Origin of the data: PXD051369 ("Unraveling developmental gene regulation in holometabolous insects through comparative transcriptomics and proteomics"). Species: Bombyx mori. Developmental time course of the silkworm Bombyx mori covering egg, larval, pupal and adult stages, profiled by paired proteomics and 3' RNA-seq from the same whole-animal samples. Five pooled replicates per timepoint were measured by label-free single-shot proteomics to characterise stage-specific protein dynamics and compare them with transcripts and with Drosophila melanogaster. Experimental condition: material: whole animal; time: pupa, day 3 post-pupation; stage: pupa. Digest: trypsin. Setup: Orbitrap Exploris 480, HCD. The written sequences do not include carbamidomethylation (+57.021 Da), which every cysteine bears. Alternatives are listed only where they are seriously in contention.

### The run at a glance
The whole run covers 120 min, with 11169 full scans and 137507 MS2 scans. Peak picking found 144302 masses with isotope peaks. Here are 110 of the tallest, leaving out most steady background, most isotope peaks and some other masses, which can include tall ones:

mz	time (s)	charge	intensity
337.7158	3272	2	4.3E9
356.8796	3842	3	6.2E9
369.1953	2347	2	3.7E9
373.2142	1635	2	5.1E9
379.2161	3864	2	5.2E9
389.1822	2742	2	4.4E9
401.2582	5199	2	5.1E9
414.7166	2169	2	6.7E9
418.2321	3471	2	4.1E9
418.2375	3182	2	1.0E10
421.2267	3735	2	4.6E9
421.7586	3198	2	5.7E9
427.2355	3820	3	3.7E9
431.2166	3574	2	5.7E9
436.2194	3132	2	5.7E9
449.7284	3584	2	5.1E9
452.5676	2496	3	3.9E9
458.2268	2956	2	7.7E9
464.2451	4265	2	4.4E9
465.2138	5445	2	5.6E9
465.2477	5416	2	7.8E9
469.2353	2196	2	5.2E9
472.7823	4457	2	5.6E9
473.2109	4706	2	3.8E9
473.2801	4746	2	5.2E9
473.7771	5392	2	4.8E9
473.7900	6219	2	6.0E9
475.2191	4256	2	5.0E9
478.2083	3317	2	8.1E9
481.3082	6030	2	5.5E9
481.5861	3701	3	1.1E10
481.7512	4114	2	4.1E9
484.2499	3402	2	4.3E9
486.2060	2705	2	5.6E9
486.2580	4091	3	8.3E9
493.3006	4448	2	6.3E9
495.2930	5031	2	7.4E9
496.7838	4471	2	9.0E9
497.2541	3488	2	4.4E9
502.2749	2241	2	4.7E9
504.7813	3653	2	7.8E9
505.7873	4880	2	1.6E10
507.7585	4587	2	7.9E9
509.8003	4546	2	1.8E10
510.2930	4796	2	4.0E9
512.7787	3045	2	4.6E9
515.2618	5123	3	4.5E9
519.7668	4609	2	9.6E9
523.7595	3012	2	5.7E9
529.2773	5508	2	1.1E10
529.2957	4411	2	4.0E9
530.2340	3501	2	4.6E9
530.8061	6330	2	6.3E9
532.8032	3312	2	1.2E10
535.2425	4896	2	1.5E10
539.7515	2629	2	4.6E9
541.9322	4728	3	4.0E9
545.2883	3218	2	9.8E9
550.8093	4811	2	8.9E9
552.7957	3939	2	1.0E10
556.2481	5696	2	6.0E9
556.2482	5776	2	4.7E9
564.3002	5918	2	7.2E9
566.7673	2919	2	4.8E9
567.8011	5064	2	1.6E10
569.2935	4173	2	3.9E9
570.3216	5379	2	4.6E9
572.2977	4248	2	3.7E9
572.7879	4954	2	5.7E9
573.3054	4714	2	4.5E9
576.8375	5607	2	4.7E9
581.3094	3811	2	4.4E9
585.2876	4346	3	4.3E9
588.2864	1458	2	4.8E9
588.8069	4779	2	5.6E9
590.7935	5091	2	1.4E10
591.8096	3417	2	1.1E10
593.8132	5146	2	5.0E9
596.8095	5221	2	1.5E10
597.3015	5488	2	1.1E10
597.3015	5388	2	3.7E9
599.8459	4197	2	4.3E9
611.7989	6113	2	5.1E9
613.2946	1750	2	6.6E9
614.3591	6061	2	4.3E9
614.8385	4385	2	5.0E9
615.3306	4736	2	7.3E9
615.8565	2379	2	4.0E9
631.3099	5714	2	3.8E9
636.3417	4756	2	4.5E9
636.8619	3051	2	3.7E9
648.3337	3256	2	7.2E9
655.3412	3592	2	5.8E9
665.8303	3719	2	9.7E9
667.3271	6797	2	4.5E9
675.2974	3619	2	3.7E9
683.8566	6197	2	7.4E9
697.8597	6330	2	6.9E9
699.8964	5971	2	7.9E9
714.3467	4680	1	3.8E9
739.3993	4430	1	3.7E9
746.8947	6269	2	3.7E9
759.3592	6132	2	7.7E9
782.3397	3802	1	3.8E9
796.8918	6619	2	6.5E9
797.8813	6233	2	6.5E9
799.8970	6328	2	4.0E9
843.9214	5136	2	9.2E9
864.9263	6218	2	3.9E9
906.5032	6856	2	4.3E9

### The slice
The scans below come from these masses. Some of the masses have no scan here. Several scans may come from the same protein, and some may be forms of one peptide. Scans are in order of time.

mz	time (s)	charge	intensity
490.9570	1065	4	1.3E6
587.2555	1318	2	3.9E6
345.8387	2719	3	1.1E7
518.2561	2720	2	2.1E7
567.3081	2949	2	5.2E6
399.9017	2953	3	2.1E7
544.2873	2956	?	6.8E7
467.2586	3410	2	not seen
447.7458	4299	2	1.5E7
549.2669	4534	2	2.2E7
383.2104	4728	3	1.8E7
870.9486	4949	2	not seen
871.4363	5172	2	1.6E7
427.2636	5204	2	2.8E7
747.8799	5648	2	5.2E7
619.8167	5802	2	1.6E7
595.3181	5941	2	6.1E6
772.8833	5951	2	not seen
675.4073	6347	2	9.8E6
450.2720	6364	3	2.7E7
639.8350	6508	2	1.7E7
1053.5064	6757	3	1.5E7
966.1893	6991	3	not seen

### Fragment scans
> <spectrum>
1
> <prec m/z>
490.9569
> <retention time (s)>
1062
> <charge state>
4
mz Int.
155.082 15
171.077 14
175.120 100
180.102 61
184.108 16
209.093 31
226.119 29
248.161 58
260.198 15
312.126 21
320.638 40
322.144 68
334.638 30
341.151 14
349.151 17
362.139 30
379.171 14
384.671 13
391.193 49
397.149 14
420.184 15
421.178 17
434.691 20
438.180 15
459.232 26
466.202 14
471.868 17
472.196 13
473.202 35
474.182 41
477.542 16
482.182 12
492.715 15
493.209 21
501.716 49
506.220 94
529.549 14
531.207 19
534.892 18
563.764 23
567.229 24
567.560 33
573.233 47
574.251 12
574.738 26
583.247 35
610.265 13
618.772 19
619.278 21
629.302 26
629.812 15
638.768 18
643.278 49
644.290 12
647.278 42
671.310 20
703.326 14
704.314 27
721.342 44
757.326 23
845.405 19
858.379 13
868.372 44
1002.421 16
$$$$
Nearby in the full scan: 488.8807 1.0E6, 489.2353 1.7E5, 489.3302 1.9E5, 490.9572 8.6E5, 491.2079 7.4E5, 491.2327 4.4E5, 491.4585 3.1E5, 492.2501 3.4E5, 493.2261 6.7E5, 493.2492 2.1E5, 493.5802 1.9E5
Peptide: DKDGDHGAYGSTNHDTDR
Est. probability: 0.99
Lower-ranked matches: nothing close
Ion assignments: 171.077 is b3-H2O++ | 175.120 is y1 | 226.119 is b2-H2O | 322.144 is y5++ | 334.638 is b6++ | 341.151 is b3-H2O | 349.151 is int. GAYG | 379.171 is y6++ | 391.193 is y3 | 421.178 is y7-NH3++ | 473.202 is y8++ | 477.542 is y13+++ | 492.715 is y9-H2O++ | 493.209 is y9-NH3++ | 501.716 is y9++ | 506.220 is y4 | 531.207 is b5 | 534.892 is y15+++ | 573.233 is y16+++ | 574.251 is y10-H2O++ | 574.738 is y10-NH3++ | 583.247 is y10++ | 618.772 is y11++ | 619.278 is y11++ isotope | 638.768 is y12-NH3++ | 643.278 is y5 | 647.278 is y12++ | 757.326 is y6 | 858.379 is y7 | 1002.421 is y9

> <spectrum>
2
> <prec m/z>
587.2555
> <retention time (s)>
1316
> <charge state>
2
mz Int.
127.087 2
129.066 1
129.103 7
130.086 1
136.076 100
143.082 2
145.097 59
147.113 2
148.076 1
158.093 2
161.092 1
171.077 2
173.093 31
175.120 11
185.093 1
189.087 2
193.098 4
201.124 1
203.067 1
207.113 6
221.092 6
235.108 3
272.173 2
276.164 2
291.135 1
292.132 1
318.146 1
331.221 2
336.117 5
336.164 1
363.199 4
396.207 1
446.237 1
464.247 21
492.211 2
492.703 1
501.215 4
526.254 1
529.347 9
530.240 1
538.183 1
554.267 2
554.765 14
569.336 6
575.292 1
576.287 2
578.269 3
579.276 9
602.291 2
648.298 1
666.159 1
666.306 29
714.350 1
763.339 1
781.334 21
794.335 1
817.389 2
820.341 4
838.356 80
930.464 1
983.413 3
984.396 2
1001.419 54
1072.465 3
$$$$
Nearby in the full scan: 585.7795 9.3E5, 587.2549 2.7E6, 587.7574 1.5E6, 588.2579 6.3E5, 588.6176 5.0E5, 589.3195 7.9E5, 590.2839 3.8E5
Peptide: TAYGDSDTSTR
Est. probability: 0.99
Lower-ranked matches: nothing close
Ion assignments: 136.076 is imm(Y) | 145.097 is a2 | 158.093 is y1-NH3 | 161.092 is int. TS-CO | 171.077 is int. TS-H2O | 173.093 is b2 | 175.120 is y1 | 189.087 is int. TS | 193.098 is int. YG-CO | 203.067 is int. DS | 207.113 is int. AY-CO | 221.092 is int. YG | 235.108 is int. AY | 276.164 is y2 | 292.132 is int. AYG | 318.146 is b3-H2O | 336.117 is int. YGD | 363.199 is y3 | 446.237 is y4-H2O | 464.247 is y4 | 492.211 is y9-H2O++ | 492.703 is y9-NH3++ | 501.215 is y9++ | 579.276 is y5 | 648.298 is y6-H2O | 666.306 is y6 | 781.334 is y7 | 820.341 is y8-H2O | 838.356 is y8 | 983.413 is y9-H2O | 984.396 is y9-NH3 | 1001.419 is y9 | 1072.465 is y10

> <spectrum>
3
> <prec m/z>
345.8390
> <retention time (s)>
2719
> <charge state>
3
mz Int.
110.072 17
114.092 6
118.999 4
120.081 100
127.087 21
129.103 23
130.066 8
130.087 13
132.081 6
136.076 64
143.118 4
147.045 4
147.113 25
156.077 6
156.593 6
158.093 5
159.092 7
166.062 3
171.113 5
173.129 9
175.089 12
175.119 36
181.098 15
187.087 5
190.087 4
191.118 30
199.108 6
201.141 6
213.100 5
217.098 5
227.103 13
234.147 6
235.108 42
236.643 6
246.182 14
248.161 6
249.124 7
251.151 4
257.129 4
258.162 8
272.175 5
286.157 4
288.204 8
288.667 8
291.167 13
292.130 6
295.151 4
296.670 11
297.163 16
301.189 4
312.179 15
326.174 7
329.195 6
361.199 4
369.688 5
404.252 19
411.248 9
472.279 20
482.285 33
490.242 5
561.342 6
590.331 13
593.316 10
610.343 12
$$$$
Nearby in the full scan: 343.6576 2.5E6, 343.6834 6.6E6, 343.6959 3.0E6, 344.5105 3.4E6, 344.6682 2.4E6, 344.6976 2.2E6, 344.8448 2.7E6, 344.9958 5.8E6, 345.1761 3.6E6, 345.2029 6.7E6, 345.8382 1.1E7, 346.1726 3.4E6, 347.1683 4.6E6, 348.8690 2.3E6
Peptide: DFYQAVHR
Est. probability: 0.99
Lower-ranked matches: nothing close
Ion assignments: 110.072 is imm(H) | 120.081 is imm(F) | 136.076 is imm(Y) | 143.118 is int. AV-CO | 156.593 is y2++ | 158.093 is y1-NH3 | 171.113 is int. AV | 175.119 is y1 | 235.108 is a2 | 292.130 is int. YQ | 295.151 is y2-NH3 | 297.163 is y5-NH3++ | 312.179 is y2 | 411.248 is y3 | 482.285 is y4 | 593.316 is y5-NH3 | 610.343 is y5

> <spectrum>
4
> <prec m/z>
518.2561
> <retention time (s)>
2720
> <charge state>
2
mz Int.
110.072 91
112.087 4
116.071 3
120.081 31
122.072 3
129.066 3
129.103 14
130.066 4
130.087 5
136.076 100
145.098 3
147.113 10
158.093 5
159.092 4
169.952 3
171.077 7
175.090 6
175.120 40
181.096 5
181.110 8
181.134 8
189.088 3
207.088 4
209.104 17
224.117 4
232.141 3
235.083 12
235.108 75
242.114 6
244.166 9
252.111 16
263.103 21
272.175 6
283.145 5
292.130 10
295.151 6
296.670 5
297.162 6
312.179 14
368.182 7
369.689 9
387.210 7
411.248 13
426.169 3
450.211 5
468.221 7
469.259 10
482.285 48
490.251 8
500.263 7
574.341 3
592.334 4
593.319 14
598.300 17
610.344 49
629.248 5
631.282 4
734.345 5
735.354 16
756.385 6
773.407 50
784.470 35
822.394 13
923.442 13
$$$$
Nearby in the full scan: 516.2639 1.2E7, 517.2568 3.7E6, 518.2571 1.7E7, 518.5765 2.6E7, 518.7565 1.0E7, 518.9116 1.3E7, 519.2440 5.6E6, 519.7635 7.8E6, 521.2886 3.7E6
The same neutral mass as scan 3, at another charge and at about the same time. The peaks in common include that scan's y1, y2, y3, y4 and y5.
Peptide: DFYQAVHR
Est. probability: 0.99
Lower-ranked matches: nothing close
Ion assignments: 110.072 is imm(H) | 112.087 is imm(R-NH3) | 120.081 is imm(F) | 136.076 is imm(Y) | 158.093 is y1-NH3 | 175.120 is y1 | 235.108 is a2 | 263.103 is b2 | 292.130 is int. YQ | 295.151 is y2-NH3 | 297.162 is y5-NH3++ | 312.179 is y2 | 387.210 is y6++ | 411.248 is y3 | 426.169 is b3 | 482.285 is y4 | 593.319 is y5-NH3 | 610.344 is y5 | 756.385 is y6-NH3 | 773.407 is y6

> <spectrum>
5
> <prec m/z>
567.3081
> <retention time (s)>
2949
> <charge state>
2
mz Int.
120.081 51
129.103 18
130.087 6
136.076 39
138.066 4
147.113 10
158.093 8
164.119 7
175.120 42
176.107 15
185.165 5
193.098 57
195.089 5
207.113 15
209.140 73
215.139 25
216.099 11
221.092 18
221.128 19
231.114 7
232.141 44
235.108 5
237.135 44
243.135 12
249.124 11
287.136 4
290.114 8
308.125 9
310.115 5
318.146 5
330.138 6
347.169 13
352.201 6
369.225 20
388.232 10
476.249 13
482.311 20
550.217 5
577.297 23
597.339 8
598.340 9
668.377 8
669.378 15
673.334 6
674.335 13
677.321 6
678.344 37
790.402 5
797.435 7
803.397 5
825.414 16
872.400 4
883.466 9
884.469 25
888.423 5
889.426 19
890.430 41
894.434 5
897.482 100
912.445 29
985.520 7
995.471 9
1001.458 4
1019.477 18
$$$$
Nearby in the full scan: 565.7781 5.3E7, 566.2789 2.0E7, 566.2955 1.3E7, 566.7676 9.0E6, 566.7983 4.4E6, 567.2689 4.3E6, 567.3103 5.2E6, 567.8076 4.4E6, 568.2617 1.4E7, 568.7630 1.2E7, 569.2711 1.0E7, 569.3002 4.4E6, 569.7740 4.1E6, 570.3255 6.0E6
Peptide: HVPSPLDAAAR
Est. probability: 0.90
Lower-ranked matches: nothing close
Ion assignments: 158.093 is y1-NH3 | 175.120 is y1 | 209.140 is a2 | 237.135 is b2 | 388.232 is y4 | 598.340 is y6-H2O | 897.482 is y9
Probably co-isolated: GYSFTTTAER (2+, m/z 566.77): 221.092 is b2 | 308.125 is b3 | 476.249 is y4 | 577.297 is y5 | 678.344 is y6 | 825.414 is y7 | 912.445 is y8

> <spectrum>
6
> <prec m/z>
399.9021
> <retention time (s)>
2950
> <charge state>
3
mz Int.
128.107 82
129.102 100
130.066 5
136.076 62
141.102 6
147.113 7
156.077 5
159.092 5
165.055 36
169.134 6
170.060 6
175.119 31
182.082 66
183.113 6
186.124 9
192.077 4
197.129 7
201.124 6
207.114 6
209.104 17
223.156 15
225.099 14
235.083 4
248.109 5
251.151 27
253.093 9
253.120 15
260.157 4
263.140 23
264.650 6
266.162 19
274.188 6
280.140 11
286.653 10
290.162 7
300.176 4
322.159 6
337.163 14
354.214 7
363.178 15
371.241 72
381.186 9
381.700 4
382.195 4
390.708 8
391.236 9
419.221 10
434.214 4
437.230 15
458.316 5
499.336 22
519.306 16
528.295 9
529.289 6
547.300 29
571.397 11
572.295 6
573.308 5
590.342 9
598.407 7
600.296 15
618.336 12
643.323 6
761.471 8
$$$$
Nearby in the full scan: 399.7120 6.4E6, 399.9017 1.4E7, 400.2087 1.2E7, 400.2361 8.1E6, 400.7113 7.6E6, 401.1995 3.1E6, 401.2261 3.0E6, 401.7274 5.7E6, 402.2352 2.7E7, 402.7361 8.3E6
Peptide: HLWYVKPVR
Est. probability: 0.99
Lower-ranked matches: nothing close
Ion assignments: 136.076 is imm(Y) | 159.092 is imm(W) | 175.119 is y1 | 186.124 is y3++ | 223.156 is a2 | 251.151 is b2 | 274.188 is y2 | 354.214 is y3-NH3 | 371.241 is y3 | 391.236 is int. YVK | 419.221 is b3-H2O | 437.230 is b3 | 499.336 is y4 | 572.295 is a4 | 598.407 is y5 | 600.296 is b4 | 761.471 is y6

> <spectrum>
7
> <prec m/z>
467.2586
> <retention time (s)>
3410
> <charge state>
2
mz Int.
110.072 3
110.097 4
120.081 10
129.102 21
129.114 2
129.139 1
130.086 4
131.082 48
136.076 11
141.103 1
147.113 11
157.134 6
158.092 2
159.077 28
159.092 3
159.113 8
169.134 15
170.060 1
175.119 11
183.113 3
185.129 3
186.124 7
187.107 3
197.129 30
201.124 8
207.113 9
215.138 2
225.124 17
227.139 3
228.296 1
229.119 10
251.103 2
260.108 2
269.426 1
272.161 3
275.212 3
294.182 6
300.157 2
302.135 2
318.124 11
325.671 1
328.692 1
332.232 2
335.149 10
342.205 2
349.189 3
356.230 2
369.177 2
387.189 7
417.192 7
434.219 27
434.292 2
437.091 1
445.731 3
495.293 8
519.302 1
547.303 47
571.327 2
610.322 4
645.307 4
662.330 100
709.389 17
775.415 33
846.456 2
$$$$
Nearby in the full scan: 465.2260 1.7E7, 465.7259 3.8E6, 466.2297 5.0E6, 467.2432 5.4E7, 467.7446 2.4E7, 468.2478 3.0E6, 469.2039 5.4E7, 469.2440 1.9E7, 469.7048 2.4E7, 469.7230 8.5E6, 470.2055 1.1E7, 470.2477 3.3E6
Peptide: no peptide assigned
Some peaks fit a peptide that may have been co-isolated: SAIDIVCR (2+, m/z 467.24): 159.077 is b2 | 175.119 is y1 | 272.161 is b3 | 335.149 is y2 | 387.189 is b4 | 434.219 is y3 | 547.303 is y4 | 662.330 is y5 | 775.415 is y6 | 846.456 is y7

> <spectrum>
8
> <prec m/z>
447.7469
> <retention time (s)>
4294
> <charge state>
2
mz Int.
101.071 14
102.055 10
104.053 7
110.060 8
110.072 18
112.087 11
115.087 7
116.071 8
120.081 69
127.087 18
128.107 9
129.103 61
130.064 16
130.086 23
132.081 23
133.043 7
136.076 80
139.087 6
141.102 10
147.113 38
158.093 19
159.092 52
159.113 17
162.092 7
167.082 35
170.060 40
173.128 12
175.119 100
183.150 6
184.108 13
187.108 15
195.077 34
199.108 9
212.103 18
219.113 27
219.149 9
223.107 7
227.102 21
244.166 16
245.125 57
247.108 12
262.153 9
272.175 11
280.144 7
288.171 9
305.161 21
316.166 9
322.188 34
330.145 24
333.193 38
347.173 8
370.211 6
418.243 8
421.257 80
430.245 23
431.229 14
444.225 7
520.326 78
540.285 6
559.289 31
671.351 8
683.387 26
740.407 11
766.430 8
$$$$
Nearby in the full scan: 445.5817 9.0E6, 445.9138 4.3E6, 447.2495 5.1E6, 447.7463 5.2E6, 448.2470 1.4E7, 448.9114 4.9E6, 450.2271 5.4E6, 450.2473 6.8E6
Peptide: not identified

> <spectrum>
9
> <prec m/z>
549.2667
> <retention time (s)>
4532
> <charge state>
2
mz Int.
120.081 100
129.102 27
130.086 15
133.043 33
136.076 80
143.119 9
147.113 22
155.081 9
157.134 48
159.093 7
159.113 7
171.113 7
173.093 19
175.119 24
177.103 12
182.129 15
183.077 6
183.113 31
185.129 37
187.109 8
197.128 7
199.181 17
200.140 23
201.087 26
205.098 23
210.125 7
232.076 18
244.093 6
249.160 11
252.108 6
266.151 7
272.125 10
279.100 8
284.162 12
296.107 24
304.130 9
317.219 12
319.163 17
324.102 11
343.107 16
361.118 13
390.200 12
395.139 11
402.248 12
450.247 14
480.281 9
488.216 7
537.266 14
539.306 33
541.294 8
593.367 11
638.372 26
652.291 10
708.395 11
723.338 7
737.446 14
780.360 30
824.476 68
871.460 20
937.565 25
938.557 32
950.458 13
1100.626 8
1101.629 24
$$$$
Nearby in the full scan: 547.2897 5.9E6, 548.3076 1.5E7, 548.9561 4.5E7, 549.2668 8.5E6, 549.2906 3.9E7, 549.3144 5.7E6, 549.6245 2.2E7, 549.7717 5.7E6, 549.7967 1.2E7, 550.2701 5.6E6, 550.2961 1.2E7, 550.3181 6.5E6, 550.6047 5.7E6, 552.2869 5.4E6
Peptide: FGLGADFAGDK
Est. probability: 0.99
Lower-ranked matches: nothing close
Ion assignments: 120.081 is imm(F) | 129.102 is y1-H2O | 130.086 is y1-NH3 | 147.113 is y1 | 177.103 is a2 | 205.098 is b2 | 244.093 is int. GAD | 319.163 is y3 | 390.200 is y4 | 537.266 is y5 | 652.291 is y6 | 723.338 is y7 | 780.360 is y8 | 950.458 is y10

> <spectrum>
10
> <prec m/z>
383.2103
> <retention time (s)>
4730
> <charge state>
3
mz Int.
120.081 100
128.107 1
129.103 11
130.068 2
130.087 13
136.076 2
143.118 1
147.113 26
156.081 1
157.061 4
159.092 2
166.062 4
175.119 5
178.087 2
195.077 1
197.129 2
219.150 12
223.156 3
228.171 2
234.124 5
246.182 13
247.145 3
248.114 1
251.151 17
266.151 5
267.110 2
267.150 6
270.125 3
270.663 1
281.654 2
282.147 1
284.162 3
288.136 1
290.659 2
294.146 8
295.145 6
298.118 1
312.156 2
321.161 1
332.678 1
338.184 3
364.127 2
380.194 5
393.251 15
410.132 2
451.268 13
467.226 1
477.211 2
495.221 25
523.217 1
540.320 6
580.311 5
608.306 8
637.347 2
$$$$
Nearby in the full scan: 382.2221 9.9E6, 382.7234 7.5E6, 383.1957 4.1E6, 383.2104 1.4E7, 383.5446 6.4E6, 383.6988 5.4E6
Peptide: LHEDLFFVK
Est. probability: 0.99
Lower-ranked matches: nothing close
Ion assignments: 120.081 is imm(F) | 129.103 is y1-H2O | 130.087 is y1-NH3 | 147.113 is y1 | 197.129 is y3++ | 219.150 is int. FV-CO | 223.156 is a2 | 228.171 is y2-H2O | 246.182 is y2 | 247.145 is int. FV | 248.114 is b4++ | 251.151 is b2 | 267.110 is int. HE | 267.150 is int. FF-CO | 270.663 is y4++ | 295.145 is int. FF | 380.194 is b3 | 393.251 is y3 | 467.226 is a4 | 477.211 is b4-H2O | 495.221 is b4 | 540.320 is y4 | 580.311 is a5 | 608.306 is b5

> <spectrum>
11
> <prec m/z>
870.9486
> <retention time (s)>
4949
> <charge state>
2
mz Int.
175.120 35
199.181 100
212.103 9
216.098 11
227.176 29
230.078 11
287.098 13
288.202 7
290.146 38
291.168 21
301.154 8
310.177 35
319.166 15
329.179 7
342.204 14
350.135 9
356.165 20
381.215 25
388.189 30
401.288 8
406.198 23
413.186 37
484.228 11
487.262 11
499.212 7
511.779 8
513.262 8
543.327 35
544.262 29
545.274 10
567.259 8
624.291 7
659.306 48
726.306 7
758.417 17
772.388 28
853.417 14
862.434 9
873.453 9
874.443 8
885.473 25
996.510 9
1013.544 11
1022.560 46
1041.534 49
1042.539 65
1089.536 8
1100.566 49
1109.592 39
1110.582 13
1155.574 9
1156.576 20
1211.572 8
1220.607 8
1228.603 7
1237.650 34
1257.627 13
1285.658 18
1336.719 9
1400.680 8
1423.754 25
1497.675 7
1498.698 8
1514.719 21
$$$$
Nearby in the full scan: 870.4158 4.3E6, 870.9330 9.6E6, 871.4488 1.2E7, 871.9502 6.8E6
Peptide: LIDNGQSQLIDYAYK
Est. probability: 0.99
Lower-ranked matches: nothing close
Ion assignments: 199.181 is a2 | 227.176 is b2 | 287.098 is int. DNG | 310.177 is y2 | 342.204 is b3 | 350.135 is int. DYA | 381.215 is y3 | 513.262 is b5 | 659.306 is y5 | 772.388 is y6 | 862.434 is precursor-NH3++ | 885.473 is y7 | 996.510 is y8-NH3 | 1013.544 is y8 | 1100.566 is y9 | 1285.658 is y11 | 1497.675 is y13-NH3 | 1514.719 is y13

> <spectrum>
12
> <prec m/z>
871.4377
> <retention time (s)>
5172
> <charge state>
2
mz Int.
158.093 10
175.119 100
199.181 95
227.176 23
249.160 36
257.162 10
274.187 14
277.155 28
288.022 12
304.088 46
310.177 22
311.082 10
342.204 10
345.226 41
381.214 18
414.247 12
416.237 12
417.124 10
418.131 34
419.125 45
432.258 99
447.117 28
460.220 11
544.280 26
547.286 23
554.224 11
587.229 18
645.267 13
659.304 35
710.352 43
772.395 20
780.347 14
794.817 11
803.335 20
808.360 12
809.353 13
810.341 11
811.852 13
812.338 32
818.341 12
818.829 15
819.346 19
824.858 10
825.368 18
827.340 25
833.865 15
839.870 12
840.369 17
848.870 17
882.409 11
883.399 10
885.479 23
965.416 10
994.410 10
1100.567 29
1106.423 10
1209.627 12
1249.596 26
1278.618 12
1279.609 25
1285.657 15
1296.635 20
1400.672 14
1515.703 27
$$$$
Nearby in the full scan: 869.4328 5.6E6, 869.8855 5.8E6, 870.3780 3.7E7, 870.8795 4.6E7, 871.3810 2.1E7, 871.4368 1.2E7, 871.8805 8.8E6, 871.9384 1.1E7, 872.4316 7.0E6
Relative to scan 11, the neutral mass is about 0.98 Da heavier. Recurring here: that scan's b3, y2, y3, y5, y6, y7, y9 and y11. Shifted by that mass: scan 11's y13 to 1515.703.
Peptide: LIDN(deam)GQSQLIDYAYK
Est. probability: 0.99
Lower-ranked matches: nothing close
Ion assignments: 199.181 is a2 | 227.176 is b2 | 310.177 is y2 | 342.204 is b3 | 381.214 is y3 | 544.280 is y4 | 659.304 is y5 | 772.395 is y6 | 840.369 is b8-NH3 | 885.479 is y7 | 1100.567 is y9 | 1285.657 is y11 | 1400.672 is y12 | 1515.703 is y13

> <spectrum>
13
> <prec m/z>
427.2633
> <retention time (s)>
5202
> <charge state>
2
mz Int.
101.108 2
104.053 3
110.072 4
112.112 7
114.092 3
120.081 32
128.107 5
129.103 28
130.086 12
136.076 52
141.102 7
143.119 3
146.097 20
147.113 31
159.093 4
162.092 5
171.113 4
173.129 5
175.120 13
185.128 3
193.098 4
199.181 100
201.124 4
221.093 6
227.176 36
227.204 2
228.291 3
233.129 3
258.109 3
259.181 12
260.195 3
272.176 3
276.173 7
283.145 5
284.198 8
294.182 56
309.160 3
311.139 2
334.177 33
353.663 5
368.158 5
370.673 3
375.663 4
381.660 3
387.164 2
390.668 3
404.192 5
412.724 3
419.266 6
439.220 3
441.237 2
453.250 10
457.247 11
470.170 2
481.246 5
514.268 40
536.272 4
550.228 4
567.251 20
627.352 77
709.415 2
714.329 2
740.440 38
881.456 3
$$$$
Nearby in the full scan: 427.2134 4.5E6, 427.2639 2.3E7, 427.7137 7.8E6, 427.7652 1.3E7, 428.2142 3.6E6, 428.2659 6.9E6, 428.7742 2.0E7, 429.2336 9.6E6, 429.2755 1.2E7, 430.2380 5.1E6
Peptide: ILLGYFK
Est. probability: 0.98
Lower-ranked matches: nothing close
Ion assignments: 101.108 is imm(K) | 120.081 is imm(F) | 129.103 is y1-H2O | 130.086 is y1-NH3 | 136.076 is imm(Y) | 143.119 is int. LG-CO | 147.113 is y1 | 171.113 is int. LG | 193.098 is int. GY-CO | 199.181 is a2 | 221.093 is int. GY | 227.176 is b2 | 276.173 is y2-H2O | 283.145 is int. YF-CO | 284.198 is int. LLG | 294.182 is y2 | 311.139 is int. YF | 334.177 is int. LGY | 457.247 is y3 | 481.246 is int. LGYF | 514.268 is y4 | 627.352 is y5 | 740.440 is y6

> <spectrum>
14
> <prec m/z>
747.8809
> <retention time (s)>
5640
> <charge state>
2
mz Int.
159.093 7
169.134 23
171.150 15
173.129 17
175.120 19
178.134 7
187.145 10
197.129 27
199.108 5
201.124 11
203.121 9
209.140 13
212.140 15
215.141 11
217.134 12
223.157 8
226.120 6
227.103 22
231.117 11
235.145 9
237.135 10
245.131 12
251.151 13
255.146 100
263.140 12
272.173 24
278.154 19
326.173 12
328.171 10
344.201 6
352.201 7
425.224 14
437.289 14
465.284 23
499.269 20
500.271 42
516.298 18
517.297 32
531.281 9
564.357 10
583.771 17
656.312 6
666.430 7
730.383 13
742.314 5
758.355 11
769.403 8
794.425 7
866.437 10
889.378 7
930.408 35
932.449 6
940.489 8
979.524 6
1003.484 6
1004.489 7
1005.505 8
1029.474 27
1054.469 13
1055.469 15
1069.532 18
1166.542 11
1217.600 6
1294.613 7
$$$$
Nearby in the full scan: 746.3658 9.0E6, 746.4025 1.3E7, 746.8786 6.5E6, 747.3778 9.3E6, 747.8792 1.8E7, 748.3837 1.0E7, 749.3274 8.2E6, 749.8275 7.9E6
Peptide: LTLHVGDGFEFMK with an M+1 precursor
Est. probability: 0.90
Lower-ranked matches: nothing close
Ion assignments: 187.145 is a2 | 197.129 is b2-H2O | 215.141 is b2 | 278.154 is y2 | 352.201 is int. TLH | 425.224 is y3 | 437.289 is a4 | 465.284 is b4 | 564.357 is b5 | 583.771 is y10++ | 758.355 is y6 | 930.408 is y8 | 940.489 is b9 | 1029.474 is y9 | 1069.532 is b10 | 1166.542 is y10

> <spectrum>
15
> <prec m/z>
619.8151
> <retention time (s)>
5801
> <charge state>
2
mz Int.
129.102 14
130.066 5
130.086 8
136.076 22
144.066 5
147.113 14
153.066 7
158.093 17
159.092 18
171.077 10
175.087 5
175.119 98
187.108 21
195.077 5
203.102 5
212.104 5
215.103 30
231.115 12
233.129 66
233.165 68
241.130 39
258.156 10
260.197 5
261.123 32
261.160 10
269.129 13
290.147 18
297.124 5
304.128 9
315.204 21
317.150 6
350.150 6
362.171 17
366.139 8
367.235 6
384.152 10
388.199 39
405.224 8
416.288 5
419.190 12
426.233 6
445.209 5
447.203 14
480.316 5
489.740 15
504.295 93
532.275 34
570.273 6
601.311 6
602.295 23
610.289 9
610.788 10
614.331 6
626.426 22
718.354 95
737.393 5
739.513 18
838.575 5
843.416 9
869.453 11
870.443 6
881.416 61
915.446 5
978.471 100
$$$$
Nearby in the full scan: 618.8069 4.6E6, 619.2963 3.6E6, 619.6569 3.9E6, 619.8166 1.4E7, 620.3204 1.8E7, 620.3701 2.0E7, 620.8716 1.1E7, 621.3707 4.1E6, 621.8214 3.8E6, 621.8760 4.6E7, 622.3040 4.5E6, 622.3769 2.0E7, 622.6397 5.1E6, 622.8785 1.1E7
Peptide: FIPYWIEDR
Est. probability: 0.99
Lower-ranked matches: nothing close
Ion assignments: 136.076 is imm(Y) | 158.093 is y1-NH3 | 159.092 is imm(W) | 175.119 is y1 | 233.129 is int. PY-CO | 233.165 is a2 | 261.123 is int. PY | 261.160 is b2 | 290.147 is y2 | 350.150 is int. YW | 419.190 is y3 | 447.203 is int. PYW | 489.740 is y7++ | 532.275 is y4 | 718.354 is y5 | 881.416 is y6 | 978.471 is y7
Probably co-isolated: EGNTVLPLGVLK (2+, m/z 620.37): 147.113 is y1 | 260.197 is y2 | 416.288 is y4 | 626.426 is y6 | 739.513 is y7 | 838.575 is y8

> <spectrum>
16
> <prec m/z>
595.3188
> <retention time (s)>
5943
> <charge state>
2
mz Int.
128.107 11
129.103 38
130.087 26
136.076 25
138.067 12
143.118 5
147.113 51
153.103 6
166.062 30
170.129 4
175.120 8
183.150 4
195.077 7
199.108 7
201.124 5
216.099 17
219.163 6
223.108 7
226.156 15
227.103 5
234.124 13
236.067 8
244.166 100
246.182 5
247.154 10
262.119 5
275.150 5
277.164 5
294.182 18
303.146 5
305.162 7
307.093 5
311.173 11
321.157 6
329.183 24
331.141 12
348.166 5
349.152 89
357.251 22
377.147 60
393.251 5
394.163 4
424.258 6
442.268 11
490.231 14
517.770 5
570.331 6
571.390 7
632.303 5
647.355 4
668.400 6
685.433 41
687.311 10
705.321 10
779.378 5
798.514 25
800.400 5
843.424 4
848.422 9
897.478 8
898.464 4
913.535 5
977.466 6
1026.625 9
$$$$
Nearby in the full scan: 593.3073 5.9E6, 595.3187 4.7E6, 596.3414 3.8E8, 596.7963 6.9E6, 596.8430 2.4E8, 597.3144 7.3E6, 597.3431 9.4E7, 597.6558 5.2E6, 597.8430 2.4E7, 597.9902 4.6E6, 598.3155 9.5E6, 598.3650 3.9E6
Peptide: (ac)-LHEDLFFVK
Est. probability: 0.40
Lower-ranked matches: nothing close
Ion assignments: 128.107 is a1 | 129.103 is y1-H2O | 130.087 is y1-NH3 | 147.113 is y1 | 246.182 is y2 | 275.150 is b2-H2O | 393.251 is y3 | 517.770 is y8++ | 632.303 is b5-H2O | 779.378 is b6-H2O | 897.478 is y7

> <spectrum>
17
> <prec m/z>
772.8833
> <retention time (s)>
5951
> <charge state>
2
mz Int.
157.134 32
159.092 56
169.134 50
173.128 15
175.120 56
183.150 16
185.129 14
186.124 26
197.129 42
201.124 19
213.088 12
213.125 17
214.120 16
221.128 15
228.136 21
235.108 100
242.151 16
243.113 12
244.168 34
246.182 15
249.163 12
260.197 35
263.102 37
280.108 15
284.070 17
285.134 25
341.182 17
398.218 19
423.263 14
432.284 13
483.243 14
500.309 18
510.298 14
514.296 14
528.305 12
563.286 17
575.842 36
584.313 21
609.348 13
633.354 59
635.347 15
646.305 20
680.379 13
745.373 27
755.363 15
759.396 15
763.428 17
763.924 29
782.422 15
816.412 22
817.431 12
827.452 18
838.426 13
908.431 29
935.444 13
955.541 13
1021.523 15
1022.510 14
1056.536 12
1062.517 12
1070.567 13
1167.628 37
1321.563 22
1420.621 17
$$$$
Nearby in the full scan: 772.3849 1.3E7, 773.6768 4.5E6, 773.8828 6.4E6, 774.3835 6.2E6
Peptide: DFNPDKFAWYIK with an M+1 precursor
Est. probability: 0.99
Lower-ranked matches: nothing close
Ion assignments: 159.092 is imm(W) | 235.108 is a2 | 260.197 is y2 | 263.102 is b2 | 341.182 is int. PDK | 423.263 is y3 | 584.313 is y9++ | 609.348 is y4 | 680.379 is y5 | 745.373 is int. PDKFAW | 827.452 is y6 | 935.444 is b8 | 955.541 is y7 | 1070.567 is y8 | 1167.628 is y9

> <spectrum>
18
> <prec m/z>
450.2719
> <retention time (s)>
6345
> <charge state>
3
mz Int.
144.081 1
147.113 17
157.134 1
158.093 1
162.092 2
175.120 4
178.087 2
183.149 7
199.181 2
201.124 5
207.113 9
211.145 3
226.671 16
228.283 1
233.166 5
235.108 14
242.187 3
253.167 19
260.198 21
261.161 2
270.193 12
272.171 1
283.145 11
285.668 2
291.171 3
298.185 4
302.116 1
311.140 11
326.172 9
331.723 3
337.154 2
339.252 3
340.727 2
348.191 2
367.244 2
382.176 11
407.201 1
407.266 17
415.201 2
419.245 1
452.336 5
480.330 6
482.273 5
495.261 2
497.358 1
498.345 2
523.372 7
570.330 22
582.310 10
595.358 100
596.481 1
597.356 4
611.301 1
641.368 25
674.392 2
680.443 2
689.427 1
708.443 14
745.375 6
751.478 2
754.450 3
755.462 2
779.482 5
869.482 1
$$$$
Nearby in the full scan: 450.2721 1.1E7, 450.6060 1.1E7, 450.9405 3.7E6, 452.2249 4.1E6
Peptide: IRPIDIAYFLK
Est. probability: 0.99
Lower-ranked matches: nothing close
Ion assignments: 147.113 is y1 | 175.120 is b3-H2O++ | 183.149 is int. PI-CO | 207.113 is int. AY-CO | 211.145 is int. PI | 233.166 is int. FL-CO | 235.108 is int. AY | 242.187 is y2-H2O | 253.167 is b2-NH3 | 260.198 is y2 | 261.161 is int. FL | 270.193 is b2 | 283.145 is int. YF-CO | 285.668 is y4++ | 298.185 is b5++ | 311.140 is int. YF | 326.172 is int. PID | 339.252 is a3 | 348.191 is int. IAY | 367.244 is b3 | 382.176 is int. AYF | 407.266 is y3 | 452.336 is a4 | 480.330 is b4 | 482.273 is int. RPID | 495.261 is int. IAYF | 570.330 is y4 | 595.358 is b5 | 641.368 is y5 | 680.443 is a6 | 708.443 is b6 | 754.450 is y6 | 779.482 is b7 | 869.482 is y7

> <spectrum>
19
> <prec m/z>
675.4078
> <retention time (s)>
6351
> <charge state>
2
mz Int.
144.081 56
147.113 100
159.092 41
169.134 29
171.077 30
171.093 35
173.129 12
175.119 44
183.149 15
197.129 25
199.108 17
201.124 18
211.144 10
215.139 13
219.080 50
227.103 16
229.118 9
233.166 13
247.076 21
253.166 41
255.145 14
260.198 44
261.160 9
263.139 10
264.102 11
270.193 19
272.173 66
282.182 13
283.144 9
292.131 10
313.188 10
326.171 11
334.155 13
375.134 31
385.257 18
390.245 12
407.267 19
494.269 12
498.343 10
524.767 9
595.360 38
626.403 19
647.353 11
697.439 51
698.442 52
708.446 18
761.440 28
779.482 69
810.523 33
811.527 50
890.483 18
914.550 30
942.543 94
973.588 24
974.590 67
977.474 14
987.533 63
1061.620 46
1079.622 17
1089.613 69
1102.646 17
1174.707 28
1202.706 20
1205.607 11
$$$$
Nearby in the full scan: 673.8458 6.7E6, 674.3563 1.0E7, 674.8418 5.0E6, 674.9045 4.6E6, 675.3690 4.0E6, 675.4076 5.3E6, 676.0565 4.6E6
Peptide: IRPIDIAYFLK with an M+1 precursor
Est. probability: 0.99
Lower-ranked matches: nothing close
Ion assignments: 147.113 is y1 | 253.166 is b2-NH3 | 260.198 is y2 | 270.193 is b2 | 326.171 is int. PID | 390.245 is b7++ | 407.267 is y3 | 595.360 is b5 | 708.446 is b6 | 779.482 is b7 | 914.550 is a8 | 942.543 is b8 | 1061.620 is y9-H2O | 1079.622 is y9 | 1089.613 is b9 | 1174.707 is a10 | 1202.706 is b10

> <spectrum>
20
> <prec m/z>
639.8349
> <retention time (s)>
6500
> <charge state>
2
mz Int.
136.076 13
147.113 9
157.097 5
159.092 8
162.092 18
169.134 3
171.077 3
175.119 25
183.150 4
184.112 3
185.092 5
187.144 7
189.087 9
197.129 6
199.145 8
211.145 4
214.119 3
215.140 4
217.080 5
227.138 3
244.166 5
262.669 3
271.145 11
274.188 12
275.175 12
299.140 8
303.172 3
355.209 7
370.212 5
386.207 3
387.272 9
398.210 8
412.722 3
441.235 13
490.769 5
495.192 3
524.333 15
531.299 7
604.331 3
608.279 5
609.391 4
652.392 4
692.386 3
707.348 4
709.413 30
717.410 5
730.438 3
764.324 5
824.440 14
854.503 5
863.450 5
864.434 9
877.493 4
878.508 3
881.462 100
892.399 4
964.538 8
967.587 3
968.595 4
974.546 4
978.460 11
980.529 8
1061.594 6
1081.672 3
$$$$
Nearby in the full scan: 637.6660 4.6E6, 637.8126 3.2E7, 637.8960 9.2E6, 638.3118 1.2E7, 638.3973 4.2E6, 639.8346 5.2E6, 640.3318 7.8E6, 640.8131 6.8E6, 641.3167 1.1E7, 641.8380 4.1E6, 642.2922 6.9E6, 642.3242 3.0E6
Peptide: SEPSFLELLDK with an M+1 precursor
Est. probability: 0.65
Lower-ranked matches: nothing close
Ion assignments: 147.113 is y1 | 189.087 is a2 | 217.080 is b2 | 531.299 is y9++ | 730.438 is y6 | 964.538 is y8 | 1061.594 is y9

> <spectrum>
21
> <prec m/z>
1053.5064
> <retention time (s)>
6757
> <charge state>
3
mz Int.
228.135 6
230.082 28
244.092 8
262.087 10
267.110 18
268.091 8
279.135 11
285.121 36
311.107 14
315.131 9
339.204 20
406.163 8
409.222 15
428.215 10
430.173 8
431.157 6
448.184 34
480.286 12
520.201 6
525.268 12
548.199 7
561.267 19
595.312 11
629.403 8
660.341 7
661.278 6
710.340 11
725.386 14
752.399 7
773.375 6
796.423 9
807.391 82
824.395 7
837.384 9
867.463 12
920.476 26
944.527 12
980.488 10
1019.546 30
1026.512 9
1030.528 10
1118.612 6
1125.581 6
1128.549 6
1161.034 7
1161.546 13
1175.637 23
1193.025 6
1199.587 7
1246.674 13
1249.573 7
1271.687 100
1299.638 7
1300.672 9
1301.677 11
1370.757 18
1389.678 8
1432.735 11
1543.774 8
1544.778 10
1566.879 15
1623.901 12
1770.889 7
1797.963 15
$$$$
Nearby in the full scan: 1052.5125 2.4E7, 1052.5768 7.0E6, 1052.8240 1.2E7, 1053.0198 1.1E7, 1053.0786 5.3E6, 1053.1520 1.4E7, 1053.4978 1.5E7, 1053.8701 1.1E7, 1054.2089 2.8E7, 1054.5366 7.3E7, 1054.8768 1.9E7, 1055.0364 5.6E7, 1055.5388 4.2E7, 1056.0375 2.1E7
Peptide: no peptide assigned
Some peaks fit a peptide that may have been co-isolated: ALQDPTVAAYMVEPIQGEAGVVIPDDGYLK (3+, m/z 1053.88): 428.215 is b4 | 525.268 is b5 | 595.312 is y5 | 710.340 is y6 | 725.386 is b7 | 796.423 is b8 | 807.391 is y7 | 867.463 is b9 | 920.476 is y8 | 1019.546 is y9 | 1118.612 is y10 | 1175.637 is y11 | 1246.674 is y12 | 1389.678 is b13 | 1432.735 is y14

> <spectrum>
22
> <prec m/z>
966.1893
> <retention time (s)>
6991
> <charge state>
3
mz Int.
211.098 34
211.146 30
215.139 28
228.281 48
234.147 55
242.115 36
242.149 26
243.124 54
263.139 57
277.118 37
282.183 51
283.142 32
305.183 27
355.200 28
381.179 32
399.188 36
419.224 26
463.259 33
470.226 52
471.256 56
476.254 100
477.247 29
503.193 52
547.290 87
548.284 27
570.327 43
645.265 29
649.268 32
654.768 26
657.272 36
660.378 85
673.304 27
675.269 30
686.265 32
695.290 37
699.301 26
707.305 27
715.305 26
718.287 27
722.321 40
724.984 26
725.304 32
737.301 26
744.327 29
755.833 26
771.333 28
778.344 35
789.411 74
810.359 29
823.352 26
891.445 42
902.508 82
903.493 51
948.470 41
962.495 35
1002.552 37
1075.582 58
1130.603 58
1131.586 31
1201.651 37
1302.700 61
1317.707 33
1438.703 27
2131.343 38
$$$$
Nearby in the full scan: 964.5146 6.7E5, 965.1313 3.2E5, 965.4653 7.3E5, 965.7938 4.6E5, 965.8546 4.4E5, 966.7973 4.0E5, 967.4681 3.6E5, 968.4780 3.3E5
Peptide: none found

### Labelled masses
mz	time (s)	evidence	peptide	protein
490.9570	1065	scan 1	DKDGDHGAYGSTNHDTDR	Microvitellogenin-like (A0A8R1WPM9)
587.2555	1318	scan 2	TAYGDSDTSTR	Microvitellogenin-like (A0A8R1WPM9)
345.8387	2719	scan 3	DFYQAVHR	Microvitellogenin-like (A0A8R1WPM9)
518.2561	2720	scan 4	DFYQAVHR	Microvitellogenin-like (A0A8R1WPM9)
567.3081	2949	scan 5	HVPSPLDAAAR	116 kDa U5 small nuclear ribonucleoprotein component (A0A8R1WP07)
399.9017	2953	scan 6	HLWYVKPVR	a variant or close relative of Microvitellogenin-like (A0A8R1WPM9)
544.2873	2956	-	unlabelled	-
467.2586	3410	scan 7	unlabelled	-
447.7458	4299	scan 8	unlabelled	-
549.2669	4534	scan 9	FGLGADFAGDK	Microvitellogenin-like (A0A8R1WPM9)
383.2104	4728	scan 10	LHEDLFFVK	Microvitellogenin-like (A0A8R1WPM9)
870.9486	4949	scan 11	LIDNGQSQLIDYAYK	Microvitellogenin-like (A0A8R1WPM9)
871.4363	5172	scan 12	LIDN(deam)GQSQLIDYAYK	Microvitellogenin-like (A0A8R1WPM9)
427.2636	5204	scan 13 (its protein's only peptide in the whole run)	ILLGYFK	Chemosensory protein 14 (Q3LB92) (rests on one peptide)
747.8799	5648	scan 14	LTLHVGDGFEFMK with an M+1 precursor	Spermidine synthase (A0A8R2AL29)
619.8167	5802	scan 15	FIPYWIEDR	Microvitellogenin-like (A0A8R1WPM9)
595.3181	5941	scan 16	(ac)-LHEDLFFVK (only a guess)	Microvitellogenin-like (A0A8R1WPM9), if the peptide is right
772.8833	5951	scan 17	DFNPDKFAWYIK with an M+1 precursor	Microvitellogenin-like (A0A8R1WPM9)
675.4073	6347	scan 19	IRPIDIAYFLK with an M+1 precursor	Microvitellogenin-like (A0A8R1WPM9)
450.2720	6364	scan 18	IRPIDIAYFLK	Microvitellogenin-like (A0A8R1WPM9)
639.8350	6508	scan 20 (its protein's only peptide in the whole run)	SEPSFLELLDK with an M+1 precursor (uncertain)	Chemosensory protein 14 (Q3LB92), if the peptide is right (rests on one peptide)
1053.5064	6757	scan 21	unlabelled	-
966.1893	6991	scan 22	unlabelled	-

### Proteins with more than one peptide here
- Scans 1, 2, 3, 4, 6, 9, 10, 11, 12, 15, 17, 18 and 19: 10 peptides of Microvitellogenin-like (A0A8R1WPM9) or of its close relatives. Scan 16 may belong here too.